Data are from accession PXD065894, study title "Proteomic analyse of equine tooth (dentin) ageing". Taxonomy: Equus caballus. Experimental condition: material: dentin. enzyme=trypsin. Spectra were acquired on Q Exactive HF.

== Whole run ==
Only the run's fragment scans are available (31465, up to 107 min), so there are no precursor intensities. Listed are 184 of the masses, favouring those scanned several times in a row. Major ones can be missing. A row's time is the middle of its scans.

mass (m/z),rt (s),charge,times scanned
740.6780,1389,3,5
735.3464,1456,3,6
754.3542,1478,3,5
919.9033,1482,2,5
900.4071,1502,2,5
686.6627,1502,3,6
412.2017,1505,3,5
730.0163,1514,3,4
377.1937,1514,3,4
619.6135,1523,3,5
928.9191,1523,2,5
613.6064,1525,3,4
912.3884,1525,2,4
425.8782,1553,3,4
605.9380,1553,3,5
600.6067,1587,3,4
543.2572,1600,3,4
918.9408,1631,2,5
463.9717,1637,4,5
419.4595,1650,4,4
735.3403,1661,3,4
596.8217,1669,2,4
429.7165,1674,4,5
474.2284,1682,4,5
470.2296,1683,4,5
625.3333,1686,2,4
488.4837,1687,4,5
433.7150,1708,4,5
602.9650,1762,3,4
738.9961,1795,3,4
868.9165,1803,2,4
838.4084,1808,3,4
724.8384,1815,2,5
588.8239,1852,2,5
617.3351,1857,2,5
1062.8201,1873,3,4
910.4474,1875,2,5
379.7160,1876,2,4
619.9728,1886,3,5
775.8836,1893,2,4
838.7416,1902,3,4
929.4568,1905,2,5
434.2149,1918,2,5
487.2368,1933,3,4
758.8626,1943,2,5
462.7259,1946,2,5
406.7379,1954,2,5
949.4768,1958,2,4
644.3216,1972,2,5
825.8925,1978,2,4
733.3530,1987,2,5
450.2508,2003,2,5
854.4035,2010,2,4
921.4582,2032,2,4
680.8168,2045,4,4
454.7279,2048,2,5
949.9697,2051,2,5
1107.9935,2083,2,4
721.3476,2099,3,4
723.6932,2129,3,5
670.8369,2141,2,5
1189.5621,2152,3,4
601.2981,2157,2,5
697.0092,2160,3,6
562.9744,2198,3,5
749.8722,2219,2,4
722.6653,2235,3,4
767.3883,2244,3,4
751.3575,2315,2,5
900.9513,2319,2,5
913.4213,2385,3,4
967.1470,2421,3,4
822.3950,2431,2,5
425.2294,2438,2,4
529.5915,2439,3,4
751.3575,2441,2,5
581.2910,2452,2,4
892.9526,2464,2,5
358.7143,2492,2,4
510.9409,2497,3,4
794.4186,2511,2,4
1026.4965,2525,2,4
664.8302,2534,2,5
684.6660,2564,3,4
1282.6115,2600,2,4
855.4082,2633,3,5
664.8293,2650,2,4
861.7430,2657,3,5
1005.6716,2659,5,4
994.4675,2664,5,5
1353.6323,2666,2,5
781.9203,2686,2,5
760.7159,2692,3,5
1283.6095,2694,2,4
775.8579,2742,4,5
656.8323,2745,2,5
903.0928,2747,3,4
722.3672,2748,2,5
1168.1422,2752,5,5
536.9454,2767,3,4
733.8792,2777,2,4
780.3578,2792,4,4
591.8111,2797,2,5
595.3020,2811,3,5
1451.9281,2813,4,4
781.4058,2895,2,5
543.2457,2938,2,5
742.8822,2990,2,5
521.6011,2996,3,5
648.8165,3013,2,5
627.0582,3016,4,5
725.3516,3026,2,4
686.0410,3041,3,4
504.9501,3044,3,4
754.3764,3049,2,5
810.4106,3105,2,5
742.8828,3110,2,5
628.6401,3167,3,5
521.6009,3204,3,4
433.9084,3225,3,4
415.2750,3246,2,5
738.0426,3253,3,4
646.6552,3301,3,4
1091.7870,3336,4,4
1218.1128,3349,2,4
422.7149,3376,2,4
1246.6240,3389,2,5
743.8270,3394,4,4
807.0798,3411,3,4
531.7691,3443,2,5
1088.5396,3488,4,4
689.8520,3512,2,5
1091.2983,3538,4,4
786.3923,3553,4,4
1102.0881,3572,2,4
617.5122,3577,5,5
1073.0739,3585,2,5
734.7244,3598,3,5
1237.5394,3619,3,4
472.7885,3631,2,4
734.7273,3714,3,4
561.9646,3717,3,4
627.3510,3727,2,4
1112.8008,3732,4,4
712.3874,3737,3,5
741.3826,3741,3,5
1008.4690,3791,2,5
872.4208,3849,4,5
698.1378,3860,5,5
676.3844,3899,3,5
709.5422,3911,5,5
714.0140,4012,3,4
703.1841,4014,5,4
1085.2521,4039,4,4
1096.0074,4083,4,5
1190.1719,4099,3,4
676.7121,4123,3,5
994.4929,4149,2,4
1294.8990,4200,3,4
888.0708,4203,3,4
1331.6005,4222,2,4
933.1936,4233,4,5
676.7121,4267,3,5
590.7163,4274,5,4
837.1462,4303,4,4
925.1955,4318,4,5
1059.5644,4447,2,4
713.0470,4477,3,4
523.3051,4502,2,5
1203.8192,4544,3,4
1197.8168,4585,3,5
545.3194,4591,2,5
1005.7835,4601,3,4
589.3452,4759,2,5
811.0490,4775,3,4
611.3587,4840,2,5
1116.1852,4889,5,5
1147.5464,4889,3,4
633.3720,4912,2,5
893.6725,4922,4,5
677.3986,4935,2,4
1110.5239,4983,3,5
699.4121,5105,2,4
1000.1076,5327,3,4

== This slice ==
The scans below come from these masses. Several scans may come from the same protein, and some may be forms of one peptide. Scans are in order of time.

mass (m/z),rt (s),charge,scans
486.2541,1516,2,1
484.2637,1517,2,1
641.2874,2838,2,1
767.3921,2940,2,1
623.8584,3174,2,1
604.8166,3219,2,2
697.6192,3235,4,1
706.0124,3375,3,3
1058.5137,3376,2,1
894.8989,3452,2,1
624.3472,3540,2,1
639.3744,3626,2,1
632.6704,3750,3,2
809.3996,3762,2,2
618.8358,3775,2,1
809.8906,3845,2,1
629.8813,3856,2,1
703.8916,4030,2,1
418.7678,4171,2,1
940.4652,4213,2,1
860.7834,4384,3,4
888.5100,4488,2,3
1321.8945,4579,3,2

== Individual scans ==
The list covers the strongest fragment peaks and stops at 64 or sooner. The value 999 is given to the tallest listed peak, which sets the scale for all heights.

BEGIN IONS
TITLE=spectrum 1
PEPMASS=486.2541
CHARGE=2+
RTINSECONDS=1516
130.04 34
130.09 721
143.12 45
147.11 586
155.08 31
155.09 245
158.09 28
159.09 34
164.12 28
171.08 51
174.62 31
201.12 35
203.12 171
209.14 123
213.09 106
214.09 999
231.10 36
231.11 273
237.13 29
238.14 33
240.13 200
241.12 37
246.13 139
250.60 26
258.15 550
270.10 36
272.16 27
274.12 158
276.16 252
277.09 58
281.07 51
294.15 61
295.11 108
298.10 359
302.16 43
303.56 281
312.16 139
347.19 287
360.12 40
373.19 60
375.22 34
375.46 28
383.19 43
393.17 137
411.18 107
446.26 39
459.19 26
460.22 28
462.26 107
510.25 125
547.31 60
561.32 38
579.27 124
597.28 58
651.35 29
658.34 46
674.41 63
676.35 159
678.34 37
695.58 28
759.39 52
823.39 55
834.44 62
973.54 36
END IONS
Interpreted peaks:
147.11 y1
276.16 y2
375.22 y3
462.26 y4
561.32 y5
674.41 y6
834.44 y7
298.10 b2
411.18 b3
510.25 b4
597.28 b5
130.09 y1-17
258.15 y2-18
272.16 y5-18^2
393.17 b3-18
579.27 b5-18
678.34 b6-18
270.10 a2
246.13 int(C[Carbamidomethyl]L-28)
274.12 int(C[Carbamidomethyl]L)
373.19 int(C[Carbamidomethyl]LV)
460.22 int(C[Carbamidomethyl]LVS)
Assignment: HC[Carbamidomethyl]LVSVEK
Certainty: confident
Lower-ranked matches: -
Source protein: Vitamin K-dependent protein S (PROS1, A0A3Q2HAN3)

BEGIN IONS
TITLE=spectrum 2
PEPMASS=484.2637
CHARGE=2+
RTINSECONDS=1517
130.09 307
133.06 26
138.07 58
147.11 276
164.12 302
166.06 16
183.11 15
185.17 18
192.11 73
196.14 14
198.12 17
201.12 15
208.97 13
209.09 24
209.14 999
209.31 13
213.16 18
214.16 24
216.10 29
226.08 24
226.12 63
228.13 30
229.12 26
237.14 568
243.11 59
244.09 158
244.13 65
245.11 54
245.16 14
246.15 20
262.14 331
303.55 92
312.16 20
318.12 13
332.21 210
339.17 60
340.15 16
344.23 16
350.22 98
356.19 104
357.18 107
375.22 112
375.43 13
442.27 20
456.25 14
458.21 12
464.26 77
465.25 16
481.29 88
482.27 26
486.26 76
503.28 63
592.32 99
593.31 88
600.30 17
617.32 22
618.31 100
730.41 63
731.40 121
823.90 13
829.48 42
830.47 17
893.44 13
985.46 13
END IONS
Interpreted peaks:
147.11 y1
262.14 y2
375.22 y3
503.28 y4
618.31 y5
731.40 y6
830.47 y7
237.14 b2
350.22 b3
465.25 b4
593.31 b5
130.09 y1-17
244.13 y2-18
245.11 y2-17
486.26 y4-17
600.30 y5-18
332.21 b3-18
209.14 a2
185.17 int(VL-28)
201.12 int(LN[Deamidated]-28)
213.16 int(VL)
216.10 int(N[Deamidated]Q-28)
229.12 int(LN[Deamidated])
244.09 int(N[Deamidated]Q)
357.18 int(LN[Deamidated]Q)
456.25 int(VLN[Deamidated]Q)
Assignment: HVLN[Deamidated]QIDK
Certainty: fairly confident
Lower-ranked matches: -
Source protein: Alpha-2-HS-glycoprotein (AHSG, A0A5F5Q0V8)

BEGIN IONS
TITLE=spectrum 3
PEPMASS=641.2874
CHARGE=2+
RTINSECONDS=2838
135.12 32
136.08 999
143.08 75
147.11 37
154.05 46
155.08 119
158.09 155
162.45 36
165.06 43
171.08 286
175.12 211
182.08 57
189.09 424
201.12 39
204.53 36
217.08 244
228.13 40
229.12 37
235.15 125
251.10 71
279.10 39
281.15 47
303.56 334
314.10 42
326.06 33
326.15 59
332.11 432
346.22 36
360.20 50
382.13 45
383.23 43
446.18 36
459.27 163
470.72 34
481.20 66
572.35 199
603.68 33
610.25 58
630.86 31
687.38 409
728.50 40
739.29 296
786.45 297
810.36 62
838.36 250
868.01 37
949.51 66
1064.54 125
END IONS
Interpreted peaks:
182.08 y1
281.15 y2
382.13 b3
481.20 b4
610.25 b5
739.29 b6
838.36 b7
810.36 a7
136.08 imm. Y
Assignment: HEDVEEVYVY
Certainty: confident
Lower-ranked matches: -
Source protein: Complement C1q tumor necrosis factor-related protein 3 (C1QTNF3, A0A3Q2I128)

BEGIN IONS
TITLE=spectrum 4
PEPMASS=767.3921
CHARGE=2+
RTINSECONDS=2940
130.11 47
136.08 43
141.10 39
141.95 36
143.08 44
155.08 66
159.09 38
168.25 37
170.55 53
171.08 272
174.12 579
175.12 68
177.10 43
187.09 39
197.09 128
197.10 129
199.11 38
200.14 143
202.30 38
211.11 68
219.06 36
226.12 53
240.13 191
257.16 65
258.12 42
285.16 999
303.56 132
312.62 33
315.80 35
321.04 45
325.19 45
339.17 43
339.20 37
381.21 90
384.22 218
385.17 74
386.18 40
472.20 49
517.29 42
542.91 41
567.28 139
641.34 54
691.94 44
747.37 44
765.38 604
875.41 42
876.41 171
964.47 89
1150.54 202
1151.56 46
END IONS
Interpreted peaks:
381.21 y3
567.28 y5
765.38 y7
964.47 y9
1150.54 y10
285.16 b2
384.22 b3
641.34 b5
747.37 y7-18
876.41 y8-17
257.16 a2
199.11 int(PT)
226.12 int(QP)
258.12 int(WA)
385.17 int(PTGE)
386.18 int(WAQ)
472.20 int(PTGES)
159.09 imm. W
Assignment: [Carbamidomethyl]-VQVWAQPTGESFK
Certainty: leaning
Lower-ranked matches: -
Source protein: Alpha-2-HS-glycoprotein (AHSG, A0A5F5Q0V8), if the peptide is right

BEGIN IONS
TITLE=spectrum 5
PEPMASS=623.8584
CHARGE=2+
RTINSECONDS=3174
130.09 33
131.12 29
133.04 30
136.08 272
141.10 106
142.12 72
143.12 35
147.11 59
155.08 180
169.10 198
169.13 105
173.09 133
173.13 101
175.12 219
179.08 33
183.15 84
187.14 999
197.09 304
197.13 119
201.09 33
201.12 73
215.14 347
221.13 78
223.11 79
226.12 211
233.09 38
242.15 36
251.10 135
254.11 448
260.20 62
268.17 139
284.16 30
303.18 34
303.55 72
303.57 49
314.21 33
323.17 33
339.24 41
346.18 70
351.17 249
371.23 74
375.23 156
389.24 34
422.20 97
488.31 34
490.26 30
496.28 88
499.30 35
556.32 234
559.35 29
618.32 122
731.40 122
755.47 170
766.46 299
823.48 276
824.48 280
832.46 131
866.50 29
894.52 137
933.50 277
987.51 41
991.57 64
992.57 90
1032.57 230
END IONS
Interpreted peaks:
175.12 y1
375.23 y3
490.26 y4
618.32 y5
731.40 y6
832.46 y7
933.50 y8
1032.57 y9
215.14 b2
314.21 b3
197.13 b2-18
187.14 a2
Assignment: TIVTTLQDSIR
Certainty: confident
Lower-ranked matches: -
Source protein: Thrombospondin-1 (THBS1, F6YR34)

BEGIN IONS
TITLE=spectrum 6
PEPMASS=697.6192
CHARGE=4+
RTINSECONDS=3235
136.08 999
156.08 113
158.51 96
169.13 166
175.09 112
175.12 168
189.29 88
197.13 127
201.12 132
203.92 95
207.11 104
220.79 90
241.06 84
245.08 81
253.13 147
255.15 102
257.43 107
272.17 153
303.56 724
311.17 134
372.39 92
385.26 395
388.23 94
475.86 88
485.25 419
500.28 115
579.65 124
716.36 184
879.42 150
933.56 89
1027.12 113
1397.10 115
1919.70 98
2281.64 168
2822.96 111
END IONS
Interpreted peaks:
175.12 y1
272.17 y2
385.26 y3
500.28 y4
716.36 y6
879.42 y7
485.25 b4
255.15 y2-17
201.12 int(SL)
136.08 imm. Y
Assignment: VNRDSLQVSTPLRNN[Deamidated]VIYSEDLPR picked at isotope +1
Certainty: tentative
Lower-ranked matches: VNRDSLQVSTPLRN[Deamidated]NVIYSEDLPR picked at isotope +1 - doubtful; VNRDSLQ[Deamidated]VSTPLRNNVIYSEDLPR picked at isotope +1 - doubtful; VN[Deamidated]RDSLQVSTPLRNNVIYSEDLPR picked at isotope +1 - doubtful
Source protein: Vitamin K-dependent protein S (PROS1, A0A3Q2HAN3)

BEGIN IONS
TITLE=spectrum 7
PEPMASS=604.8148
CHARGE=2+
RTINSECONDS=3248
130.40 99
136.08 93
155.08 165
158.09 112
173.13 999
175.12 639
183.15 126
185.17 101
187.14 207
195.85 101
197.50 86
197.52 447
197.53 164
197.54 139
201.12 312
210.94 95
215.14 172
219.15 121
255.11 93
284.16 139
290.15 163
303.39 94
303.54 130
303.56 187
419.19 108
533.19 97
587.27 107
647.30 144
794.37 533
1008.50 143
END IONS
Interpreted peaks:
175.12 y1
290.15 y2
419.19 y3
647.30 y5
794.37 y6
1008.50 y8
201.12 b2
158.09 y1-17
284.16 b3-18
173.13 a2
187.14 int(IT-28)
215.14 int(IT)
Assignment: SITLFVQ[Deamidated]EDR
Certainty: fairly confident
Lower-ranked matches: -
Source protein: Thrombospondin-1 (THBS1, F6YR34)

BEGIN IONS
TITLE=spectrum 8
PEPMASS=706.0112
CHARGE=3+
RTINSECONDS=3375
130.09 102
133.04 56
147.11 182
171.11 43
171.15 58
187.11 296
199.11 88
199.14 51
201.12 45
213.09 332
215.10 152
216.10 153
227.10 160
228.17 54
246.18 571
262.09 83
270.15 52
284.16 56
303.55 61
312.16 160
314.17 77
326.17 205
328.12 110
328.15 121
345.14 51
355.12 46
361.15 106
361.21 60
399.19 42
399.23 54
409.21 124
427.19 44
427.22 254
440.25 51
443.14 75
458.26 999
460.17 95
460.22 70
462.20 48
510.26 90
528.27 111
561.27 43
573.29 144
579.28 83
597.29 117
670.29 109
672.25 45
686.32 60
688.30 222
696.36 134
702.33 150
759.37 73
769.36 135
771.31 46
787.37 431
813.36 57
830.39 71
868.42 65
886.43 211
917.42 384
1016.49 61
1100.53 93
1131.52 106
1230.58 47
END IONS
Interpreted peaks:
147.11 y1
246.18 y2
361.21 y3
458.26 y4
573.29 y5
702.33 y6
830.39 y7
917.42 y8
1016.49 y9
1131.52 y10
1230.58 y11
199.11 b2
328.15 b3
427.22 b4
528.27 b5
688.30 b6
787.37 b7
886.43 b8
1100.53 b10
130.09 y1-17
228.17 y2-18
440.25 y4-18
813.36 y7-17
409.21 b4-18
510.26 b5-18
670.29 b6-18
769.36 b7-18
868.42 b8-18
171.11 a2
399.23 a4
759.37 a7
171.15 int(VV-28)
187.11 int(VS)
199.14 int(VV)
201.12 int(VT)
213.09 int(N[Deamidated]P)
215.10 int(VD)
216.10 int(SQ)
227.10 int(PE)
262.09 int(TC[Carbamidomethyl])
312.16 int(PDV)
314.17 int(VVD)
326.17 int(PEV)
328.12 int(N[Deamidated]PD)
345.14 int(SQE)
361.15 int(VTC[Carbamidomethyl])
427.19 int(N[Deamidated]PDV)
460.17 int(SQEN[Deamidated])
460.22 int(VTC[Carbamidomethyl]V)
686.32 int(PEVTC[Carbamidomethyl]V)
133.04 imm. C(cam)
Assignment: TPEVTC[Carbamidomethyl]VVVDVSQEN[Deamidated]PDVK
Certainty: confident
Lower-ranked matches: -
Source protein: Immunoglobulin gamma 1 heavy chain constant region (IGHC1, Q95M34)

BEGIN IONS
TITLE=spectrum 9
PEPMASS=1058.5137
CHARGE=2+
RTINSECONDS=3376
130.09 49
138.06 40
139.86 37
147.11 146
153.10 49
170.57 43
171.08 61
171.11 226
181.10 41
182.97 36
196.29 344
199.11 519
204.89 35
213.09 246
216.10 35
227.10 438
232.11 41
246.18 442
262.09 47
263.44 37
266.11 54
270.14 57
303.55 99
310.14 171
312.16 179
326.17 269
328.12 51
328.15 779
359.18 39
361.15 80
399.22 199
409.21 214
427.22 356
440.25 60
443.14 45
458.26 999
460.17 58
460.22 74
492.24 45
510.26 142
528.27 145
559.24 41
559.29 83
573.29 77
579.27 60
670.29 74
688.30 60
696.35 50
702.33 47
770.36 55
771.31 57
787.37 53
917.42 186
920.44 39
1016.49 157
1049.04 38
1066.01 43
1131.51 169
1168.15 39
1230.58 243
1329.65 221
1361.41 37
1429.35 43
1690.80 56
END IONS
The same neutral mass as scan 8, at another charge and at about the same time. Recurring here: that scan's y2, y4, y5, y6, y8, y9, y10 and y11.
Interpreted peaks:
147.11 y1
246.18 y2
458.26 y4
573.29 y5
702.33 y6
917.42 y8
1016.49 y9
1131.51 y10
1230.58 y11
1329.65 y12
199.11 b2
328.15 b3
427.22 b4
528.27 b5
688.30 b6
787.37 b7
130.09 y1-17
440.25 y4-18
181.10 b2-18
310.14 b3-18
409.21 b4-18
510.26 b5-18
670.29 b6-18
171.11 a2
399.22 a4
213.09 int(N[Deamidated]P)
216.10 int(SQ)
227.10 int(PE)
262.09 int(TC[Carbamidomethyl])
312.16 int(PDV)
326.17 int(PEV)
328.12 int(N[Deamidated]PD)
359.18 int(C[Carbamidomethyl]VV)
361.15 int(VTC[Carbamidomethyl])
460.17 int(SQEN[Deamidated])
460.22 int(VTC[Carbamidomethyl]V)
Assignment: TPEVTC[Carbamidomethyl]VVVDVSQEN[Deamidated]PDVK
Certainty: confident
Lower-ranked matches: -
Source protein: Immunoglobulin gamma 1 heavy chain constant region (IGHC1, Q95M34)

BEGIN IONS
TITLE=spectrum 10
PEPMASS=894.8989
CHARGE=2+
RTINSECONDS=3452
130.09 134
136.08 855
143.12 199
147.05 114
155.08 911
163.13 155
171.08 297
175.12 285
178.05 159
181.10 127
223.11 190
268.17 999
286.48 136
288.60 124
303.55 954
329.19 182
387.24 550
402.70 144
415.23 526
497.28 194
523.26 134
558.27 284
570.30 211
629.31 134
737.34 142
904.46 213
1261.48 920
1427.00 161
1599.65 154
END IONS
Interpreted peaks:
175.12 y1
558.27 y4
1261.48 y10
155.08 b2
268.17 b3
415.23 b4
387.24 a4
136.08 imm. Y
Assignment: PGIFIPSC[Carbamidomethyl]DEDGYYR
Certainty: fairly confident
Lower-ranked matches: -
Source protein: Testican-2 (SPOCK2, F6YRQ9)

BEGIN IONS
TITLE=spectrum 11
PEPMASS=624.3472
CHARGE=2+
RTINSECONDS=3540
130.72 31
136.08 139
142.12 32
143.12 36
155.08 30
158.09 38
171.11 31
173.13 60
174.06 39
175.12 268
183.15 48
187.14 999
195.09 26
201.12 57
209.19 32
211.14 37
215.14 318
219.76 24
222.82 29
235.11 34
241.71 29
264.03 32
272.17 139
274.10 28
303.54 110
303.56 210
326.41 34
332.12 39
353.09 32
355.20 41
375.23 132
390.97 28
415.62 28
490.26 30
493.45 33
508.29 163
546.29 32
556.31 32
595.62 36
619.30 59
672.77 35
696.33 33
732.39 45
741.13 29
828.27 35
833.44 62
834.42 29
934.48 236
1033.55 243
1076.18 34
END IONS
Against scan 5, this peptide measures about 0.98 Da heavier. Recurring here: scan 5's b2, y1, y3 and y4. Shifted by that mass: scan 5's y5 to 619.30, y6 to 732.39, y7 to 833.44, y8 to 934.48, y9 to 1033.55.
Interpreted peaks:
175.12 y1
375.23 y3
490.26 y4
619.30 y5
732.39 y6
833.44 y7
934.48 y8
1033.55 y9
215.14 b2
158.09 y1-17
187.14 a2
173.13 int(VT-28)
201.12 int(VT)
Assignment: TIVTTLQ[Deamidated]DSIR
Certainty: confident
Lower-ranked matches: -
Source protein: Thrombospondin-1 (THBS1, F6YR34)

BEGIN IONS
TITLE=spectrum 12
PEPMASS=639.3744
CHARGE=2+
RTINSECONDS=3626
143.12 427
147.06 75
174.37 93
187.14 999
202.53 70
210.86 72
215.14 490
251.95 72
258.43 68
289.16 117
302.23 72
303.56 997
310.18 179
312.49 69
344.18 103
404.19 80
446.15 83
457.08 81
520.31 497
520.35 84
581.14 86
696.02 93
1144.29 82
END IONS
Interpreted peaks:
310.18 y2
520.31 y4
215.14 b2
344.18 b3
187.14 a2
Assignment: TLEITSIPLYK
Certainty: leaning
Lower-ranked matches: -
Source protein: Fibrillin-2 (FBN2, F6ZXJ2), if the peptide is right

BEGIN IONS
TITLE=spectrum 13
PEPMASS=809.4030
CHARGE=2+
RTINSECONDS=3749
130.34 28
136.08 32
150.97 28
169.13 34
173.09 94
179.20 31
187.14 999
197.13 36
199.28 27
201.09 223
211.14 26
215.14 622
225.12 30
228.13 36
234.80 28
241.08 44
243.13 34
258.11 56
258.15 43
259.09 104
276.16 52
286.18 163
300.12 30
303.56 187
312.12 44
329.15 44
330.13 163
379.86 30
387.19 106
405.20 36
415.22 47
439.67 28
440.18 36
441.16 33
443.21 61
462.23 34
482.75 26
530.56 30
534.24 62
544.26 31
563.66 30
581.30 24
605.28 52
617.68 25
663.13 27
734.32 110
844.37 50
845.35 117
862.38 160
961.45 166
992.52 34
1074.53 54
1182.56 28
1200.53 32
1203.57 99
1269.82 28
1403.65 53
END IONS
Interpreted peaks:
276.16 y2
405.20 y3
534.24 y4
605.28 y5
734.32 y6
862.38 y7
961.45 y8
1074.53 y9
1203.57 y10
1403.65 y12
215.14 b2
286.18 b3
415.22 b4
544.26 b5
258.15 y2-18
387.19 y3-18
844.37 y7-18
845.35 y7-17
197.13 b2-18
187.14 a2
173.09 int(AE-28)
201.09 int(AE)
225.12 int(EL-18)
228.13 int(VQ)
241.08 int(EE-18)
243.13 int(EL)
258.11 int(QE)
259.09 int(EE)
312.12 int(AEE-18)
329.15 int(QEA)
330.13 int(AEE)
443.21 int(LAEE)
Assignment: TLAEELVQEAEEEK
Certainty: confident
Lower-ranked matches: -
Source protein: Olfactomedin like 1 (OLFML1, F6QLR9)

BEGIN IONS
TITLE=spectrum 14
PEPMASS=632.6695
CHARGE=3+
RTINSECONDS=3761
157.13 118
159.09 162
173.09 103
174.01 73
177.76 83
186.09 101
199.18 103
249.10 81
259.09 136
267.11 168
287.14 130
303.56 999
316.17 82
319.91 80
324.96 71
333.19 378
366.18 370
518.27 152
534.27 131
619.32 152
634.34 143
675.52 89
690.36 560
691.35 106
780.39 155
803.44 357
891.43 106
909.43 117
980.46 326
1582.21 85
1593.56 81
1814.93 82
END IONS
Interpreted peaks:
333.19 y2
518.27 y4
619.32 y5
690.36 y6
803.44 y7
267.11 b2
366.18 b3
780.39 b7
909.43 b8
980.46 b9
316.17 y2-17
249.10 b2-18
534.27 b5-18
891.43 b8-18
173.09 int(AT)
186.09 int(GQ)
259.09 int(EE)
287.14 int(TGQ)
159.09 imm. W
Assignment: Q[Deamidated]HVVSVEEALLATGQWK
Certainty: confident
Lower-ranked matches: -
Source protein: Thrombospondin-1 (THBS1, F6YR34)

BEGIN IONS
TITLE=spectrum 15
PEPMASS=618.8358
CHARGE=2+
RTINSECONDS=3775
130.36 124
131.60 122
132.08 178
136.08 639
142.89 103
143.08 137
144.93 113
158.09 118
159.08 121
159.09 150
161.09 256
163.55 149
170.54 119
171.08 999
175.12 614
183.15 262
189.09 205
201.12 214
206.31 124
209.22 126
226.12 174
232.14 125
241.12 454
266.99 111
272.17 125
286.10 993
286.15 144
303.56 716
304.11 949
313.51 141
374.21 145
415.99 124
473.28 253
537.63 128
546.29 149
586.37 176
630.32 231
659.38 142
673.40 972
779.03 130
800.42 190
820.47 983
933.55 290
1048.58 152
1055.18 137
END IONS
Interpreted peaks:
175.12 y1
374.21 y3
473.28 y4
586.37 y5
673.40 y6
820.47 y7
933.55 y8
1048.58 y9
189.09 b2
304.11 b3
158.09 y1-17
286.15 y2-17
171.08 b2-18
286.10 b3-18
161.09 a2
201.12 int(SL)
Assignment: STDLFSLVAQR
Certainty: confident
Lower-ranked matches: -
Source protein: Serpin family F member 2 (SERPINF2, A0A9L0TER8)

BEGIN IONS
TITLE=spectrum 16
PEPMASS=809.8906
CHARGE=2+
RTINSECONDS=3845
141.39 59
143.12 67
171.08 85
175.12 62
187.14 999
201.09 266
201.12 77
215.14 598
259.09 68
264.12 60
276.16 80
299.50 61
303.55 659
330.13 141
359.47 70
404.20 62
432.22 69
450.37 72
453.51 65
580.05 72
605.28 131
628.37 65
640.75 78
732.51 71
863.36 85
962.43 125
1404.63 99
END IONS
Compared with scan 13, the neutral mass is about 0.98 Da heavier. Recurring here: that scan's b2, y2 and y5. Moved by the same mass: that scan's y7 to 863.36, y8 to 962.43, y12 to 1404.63.
Interpreted peaks:
276.16 y2
605.28 y5
863.36 y7
962.43 y8
1404.63 y12
215.14 b2
187.14 a2
201.09 int(AE)
259.09 int(EE)
330.13 int(AEE)
Assignment: TLAEELVQ[Deamidated]EAEEEK
Certainty: fairly confident
Lower-ranked matches: -
Source protein: Olfactomedin like 1 (OLFML1, F6QLR9)

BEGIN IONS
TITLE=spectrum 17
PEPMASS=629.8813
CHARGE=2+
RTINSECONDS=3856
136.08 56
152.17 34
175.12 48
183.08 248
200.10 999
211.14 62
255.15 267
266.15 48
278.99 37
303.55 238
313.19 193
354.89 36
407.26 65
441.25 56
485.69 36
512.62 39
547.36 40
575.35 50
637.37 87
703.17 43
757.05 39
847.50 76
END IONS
Interpreted peaks:
255.15 y2
441.25 y4
637.37 y6
847.50 y8
200.10 b2
313.19 b3
183.08 b2-17
211.14 int(PL)
407.26 int(VPLP)
Assignment: AQLVPLPVSVHV
Certainty: confident
Lower-ranked matches: -
Source protein: Alpha-2-HS-glycoprotein (AHSG, A0A5F5Q0V8)

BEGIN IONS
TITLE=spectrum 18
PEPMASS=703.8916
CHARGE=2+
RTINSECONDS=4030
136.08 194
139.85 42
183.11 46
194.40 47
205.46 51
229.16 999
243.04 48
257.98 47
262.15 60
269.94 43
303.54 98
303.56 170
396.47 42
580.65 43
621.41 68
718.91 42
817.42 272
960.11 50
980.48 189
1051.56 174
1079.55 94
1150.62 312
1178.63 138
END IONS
Interpreted peaks:
229.16 y2
817.42 b7
980.48 b8
1079.55 b9
1178.63 b10
1051.56 a9
1150.62 a10
136.08 imm. Y
Assignment: RPVTFTDYVVPL
Certainty: fairly confident
Lower-ranked matches: -
Source protein: Coagulation factor VII (F7, F7ABW7)

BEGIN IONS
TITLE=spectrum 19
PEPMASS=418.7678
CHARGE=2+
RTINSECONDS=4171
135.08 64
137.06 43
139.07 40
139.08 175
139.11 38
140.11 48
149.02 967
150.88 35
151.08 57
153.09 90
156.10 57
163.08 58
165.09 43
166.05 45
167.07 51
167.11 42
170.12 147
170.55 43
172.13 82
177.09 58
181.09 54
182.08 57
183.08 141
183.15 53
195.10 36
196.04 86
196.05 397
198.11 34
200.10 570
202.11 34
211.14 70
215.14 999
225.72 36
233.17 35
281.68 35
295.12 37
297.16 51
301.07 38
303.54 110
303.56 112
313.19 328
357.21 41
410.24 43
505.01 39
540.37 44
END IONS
Interpreted peaks: no assignments
Assignment: not identified

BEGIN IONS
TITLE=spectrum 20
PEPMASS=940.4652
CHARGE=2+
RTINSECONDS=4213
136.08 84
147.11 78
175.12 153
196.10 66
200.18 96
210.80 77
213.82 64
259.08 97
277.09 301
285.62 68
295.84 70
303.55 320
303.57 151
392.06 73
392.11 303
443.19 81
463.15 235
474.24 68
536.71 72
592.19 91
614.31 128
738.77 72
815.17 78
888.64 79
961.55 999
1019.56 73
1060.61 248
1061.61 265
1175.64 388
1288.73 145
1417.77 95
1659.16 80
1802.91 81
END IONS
Interpreted peaks:
175.12 y1
961.55 y8
1060.61 y9
1175.64 y10
1288.73 y11
1417.77 y12
277.09 b2
392.11 b3
463.15 b4
592.19 b5
259.08 b2-18
1061.61 y9 iso1
Assignment: M[Oxidation]EN[Deamidated]AELDVPIQSIFTR
Certainty: confident
Lower-ranked matches: -
Source protein: Thrombospondin-1 (THBS1, F6YR34)

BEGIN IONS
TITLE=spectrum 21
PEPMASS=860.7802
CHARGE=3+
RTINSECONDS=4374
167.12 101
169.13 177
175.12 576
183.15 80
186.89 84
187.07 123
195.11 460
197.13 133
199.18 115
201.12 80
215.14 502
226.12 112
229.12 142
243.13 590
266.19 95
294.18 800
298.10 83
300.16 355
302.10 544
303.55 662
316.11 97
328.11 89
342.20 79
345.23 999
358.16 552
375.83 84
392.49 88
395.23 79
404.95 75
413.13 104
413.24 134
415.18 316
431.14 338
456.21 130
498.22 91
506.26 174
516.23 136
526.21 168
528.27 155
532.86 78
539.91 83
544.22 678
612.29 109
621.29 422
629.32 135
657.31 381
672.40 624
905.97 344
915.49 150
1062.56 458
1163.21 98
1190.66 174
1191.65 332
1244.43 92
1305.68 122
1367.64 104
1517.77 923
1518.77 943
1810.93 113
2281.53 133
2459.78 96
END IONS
Interpreted peaks:
175.12 y1
345.23 y3
672.40 y6
915.49 y8
1062.56 y9
1190.66 y10
1305.68 y11
1517.77 y13
1810.93 y16
905.97 y16^2
243.13 b2
358.16 b3
544.22 b5
657.31 b6
1518.77 b14
526.21 b5-18
215.14 a2
516.23 a5
629.32 a6
167.12 int(PP-28)
169.13 int(PV-28)
187.07 int(DA)
195.11 int(PP)
197.13 int(PV)
201.12 int(N[Deamidated]L-28)
229.12 int(N[Deamidated]L)
294.18 int(PPV)
298.10 int(EDA-18)
300.16 int(AN[Deamidated]L)
302.10 int(DAN[Deamidated])
316.11 int(EDA)
328.11 int(PDD)
342.20 int(N[Deamidated]LI)
413.24 int(AN[Deamidated]LI)
415.18 int(DAN[Deamidated]L)
431.14 int(EDAN[Deamidated])
456.21 int(PDDK)
506.26 int(PPVPD)
621.29 int(PPVPDD)
Assignment: IEDAN[Deamidated]LIPPVPDDKFQDLVDAVR
Certainty: confident
Lower-ranked matches: -
Source protein: Thrombospondin-1 (THBS1, F6YR34)

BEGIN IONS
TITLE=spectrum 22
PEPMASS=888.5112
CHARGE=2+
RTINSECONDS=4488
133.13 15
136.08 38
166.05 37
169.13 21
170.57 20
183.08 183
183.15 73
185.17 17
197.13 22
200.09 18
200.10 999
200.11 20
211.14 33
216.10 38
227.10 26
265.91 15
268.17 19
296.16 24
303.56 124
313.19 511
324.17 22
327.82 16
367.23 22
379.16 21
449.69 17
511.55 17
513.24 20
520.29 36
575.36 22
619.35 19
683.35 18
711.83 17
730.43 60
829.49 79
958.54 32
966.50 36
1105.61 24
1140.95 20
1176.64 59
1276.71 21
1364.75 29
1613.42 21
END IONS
Interpreted peaks: no assignments
Assignment: none found

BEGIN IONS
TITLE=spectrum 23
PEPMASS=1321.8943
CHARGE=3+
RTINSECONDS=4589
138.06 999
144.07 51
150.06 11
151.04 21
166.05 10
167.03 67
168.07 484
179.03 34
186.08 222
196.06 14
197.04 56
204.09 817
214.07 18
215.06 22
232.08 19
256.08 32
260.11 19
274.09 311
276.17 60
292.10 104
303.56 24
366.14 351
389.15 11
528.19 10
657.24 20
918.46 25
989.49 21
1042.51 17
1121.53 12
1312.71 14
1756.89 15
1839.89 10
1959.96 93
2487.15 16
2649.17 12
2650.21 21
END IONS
Interpreted peaks:
276.17 y2
260.11 b2
1042.51 b9
138.06 HexNAc fragment oxonium
144.07 HexNAc fragment oxonium
168.07 HexNAc-2H2O oxonium
186.08 HexNAc-H2O oxonium
204.09 HexNAc oxonium
274.09 NeuAc-H2O oxonium
292.10 NeuAc oxonium
366.14 HexHexNAc oxonium
528.19 Hex2HexNAc oxonium
657.24 HexHexNAcNeuAc oxonium
1756.89 Y0
1959.96 Y1
2487.15 Y4
2649.17 Y5
389.15 int(C[Carbamidomethyl]LD)
Assignment: VC[Carbamidomethyl]LDC[Carbamidomethyl]PLLAPLN[Glycan:HexNAc4Hex5NeuAc2]DTR picked at isotope +2
Certainty: fairly confident
Lower-ranked matches: -
Source protein: Alpha-2-HS-glycoprotein (AHSG, A0A5F5Q0V8)

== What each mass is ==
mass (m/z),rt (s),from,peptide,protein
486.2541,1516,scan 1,HC[Carbamidomethyl]LVSVEK,PROS1
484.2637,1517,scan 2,HVLN[Deamidated]QIDK,AHSG
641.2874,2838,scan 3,HEDVEEVYVY,C1QTNF3
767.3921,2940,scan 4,[Carbamidomethyl]-VQVWAQPTGESFK (uncertain),"AHSG, if the peptide is right"
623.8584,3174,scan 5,TIVTTLQDSIR,THBS1
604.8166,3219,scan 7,SITLFVQ[Deamidated]EDR,THBS1
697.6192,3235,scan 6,VNRDSLQVSTPLRNN[Deamidated]VIYSEDLPR picked at isotope +1 (uncertain),PROS1
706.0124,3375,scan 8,TPEVTC[Carbamidomethyl]VVVDVSQEN[Deamidated]PDVK,IGHC1
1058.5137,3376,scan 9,TPEVTC[Carbamidomethyl]VVVDVSQEN[Deamidated]PDVK,IGHC1
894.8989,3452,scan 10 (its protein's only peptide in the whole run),PGIFIPSC[Carbamidomethyl]DEDGYYR,SPOCK2 (rests on one peptide)
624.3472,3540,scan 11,TIVTTLQ[Deamidated]DSIR,THBS1
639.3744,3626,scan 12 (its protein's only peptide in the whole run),TLEITSIPLYK (uncertain),"FBN2, if the peptide is right (rests on one peptide)"
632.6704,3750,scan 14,Q[Deamidated]HVVSVEEALLATGQWK,THBS1
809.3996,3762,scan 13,TLAEELVQEAEEEK,OLFML1
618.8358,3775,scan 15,STDLFSLVAQR,SERPINF2
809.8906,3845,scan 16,TLAEELVQ[Deamidated]EAEEEK,OLFML1
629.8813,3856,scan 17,AQLVPLPVSVHV,AHSG
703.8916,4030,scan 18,RPVTFTDYVVPL,Coagulation factor VII (F7ABW7)
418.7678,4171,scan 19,no label,-
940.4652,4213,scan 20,M[Oxidation]EN[Deamidated]AELDVPIQSIFTR,THBS1
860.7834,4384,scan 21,IEDAN[Deamidated]LIPPVPDDKFQDLVDAVR,THBS1
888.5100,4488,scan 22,no label,-
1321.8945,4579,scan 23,VC[Carbamidomethyl]LDC[Carbamidomethyl]PLLAPLN[Glycan:HexNAc4Hex5NeuAc2]DTR picked at isotope +2,AHSG

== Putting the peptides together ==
- Scans 1 and 6: 2 peptides of Vitamin K-dependent protein S (PROS1, A0A3Q2HAN3). These scans cover residues 711-718 and 815-838 of its 912 residues.
- Scans 2, 17 and 23: 3 peptides of Alpha-2-HS-glycoprotein (AHSG, A0A5F5Q0V8). These scans cover residues 58-65, 144-158 and 187-198 of its 363 residues. Scan 4 may belong here too.
- Scans 5, 7, 11, 14, 20 and 21: 5 peptides of Thrombospondin-1 (THBS1, F6YR34). These scans cover residues 47-69, 124-150, 160-175 and 275-285 of its 1156 residues.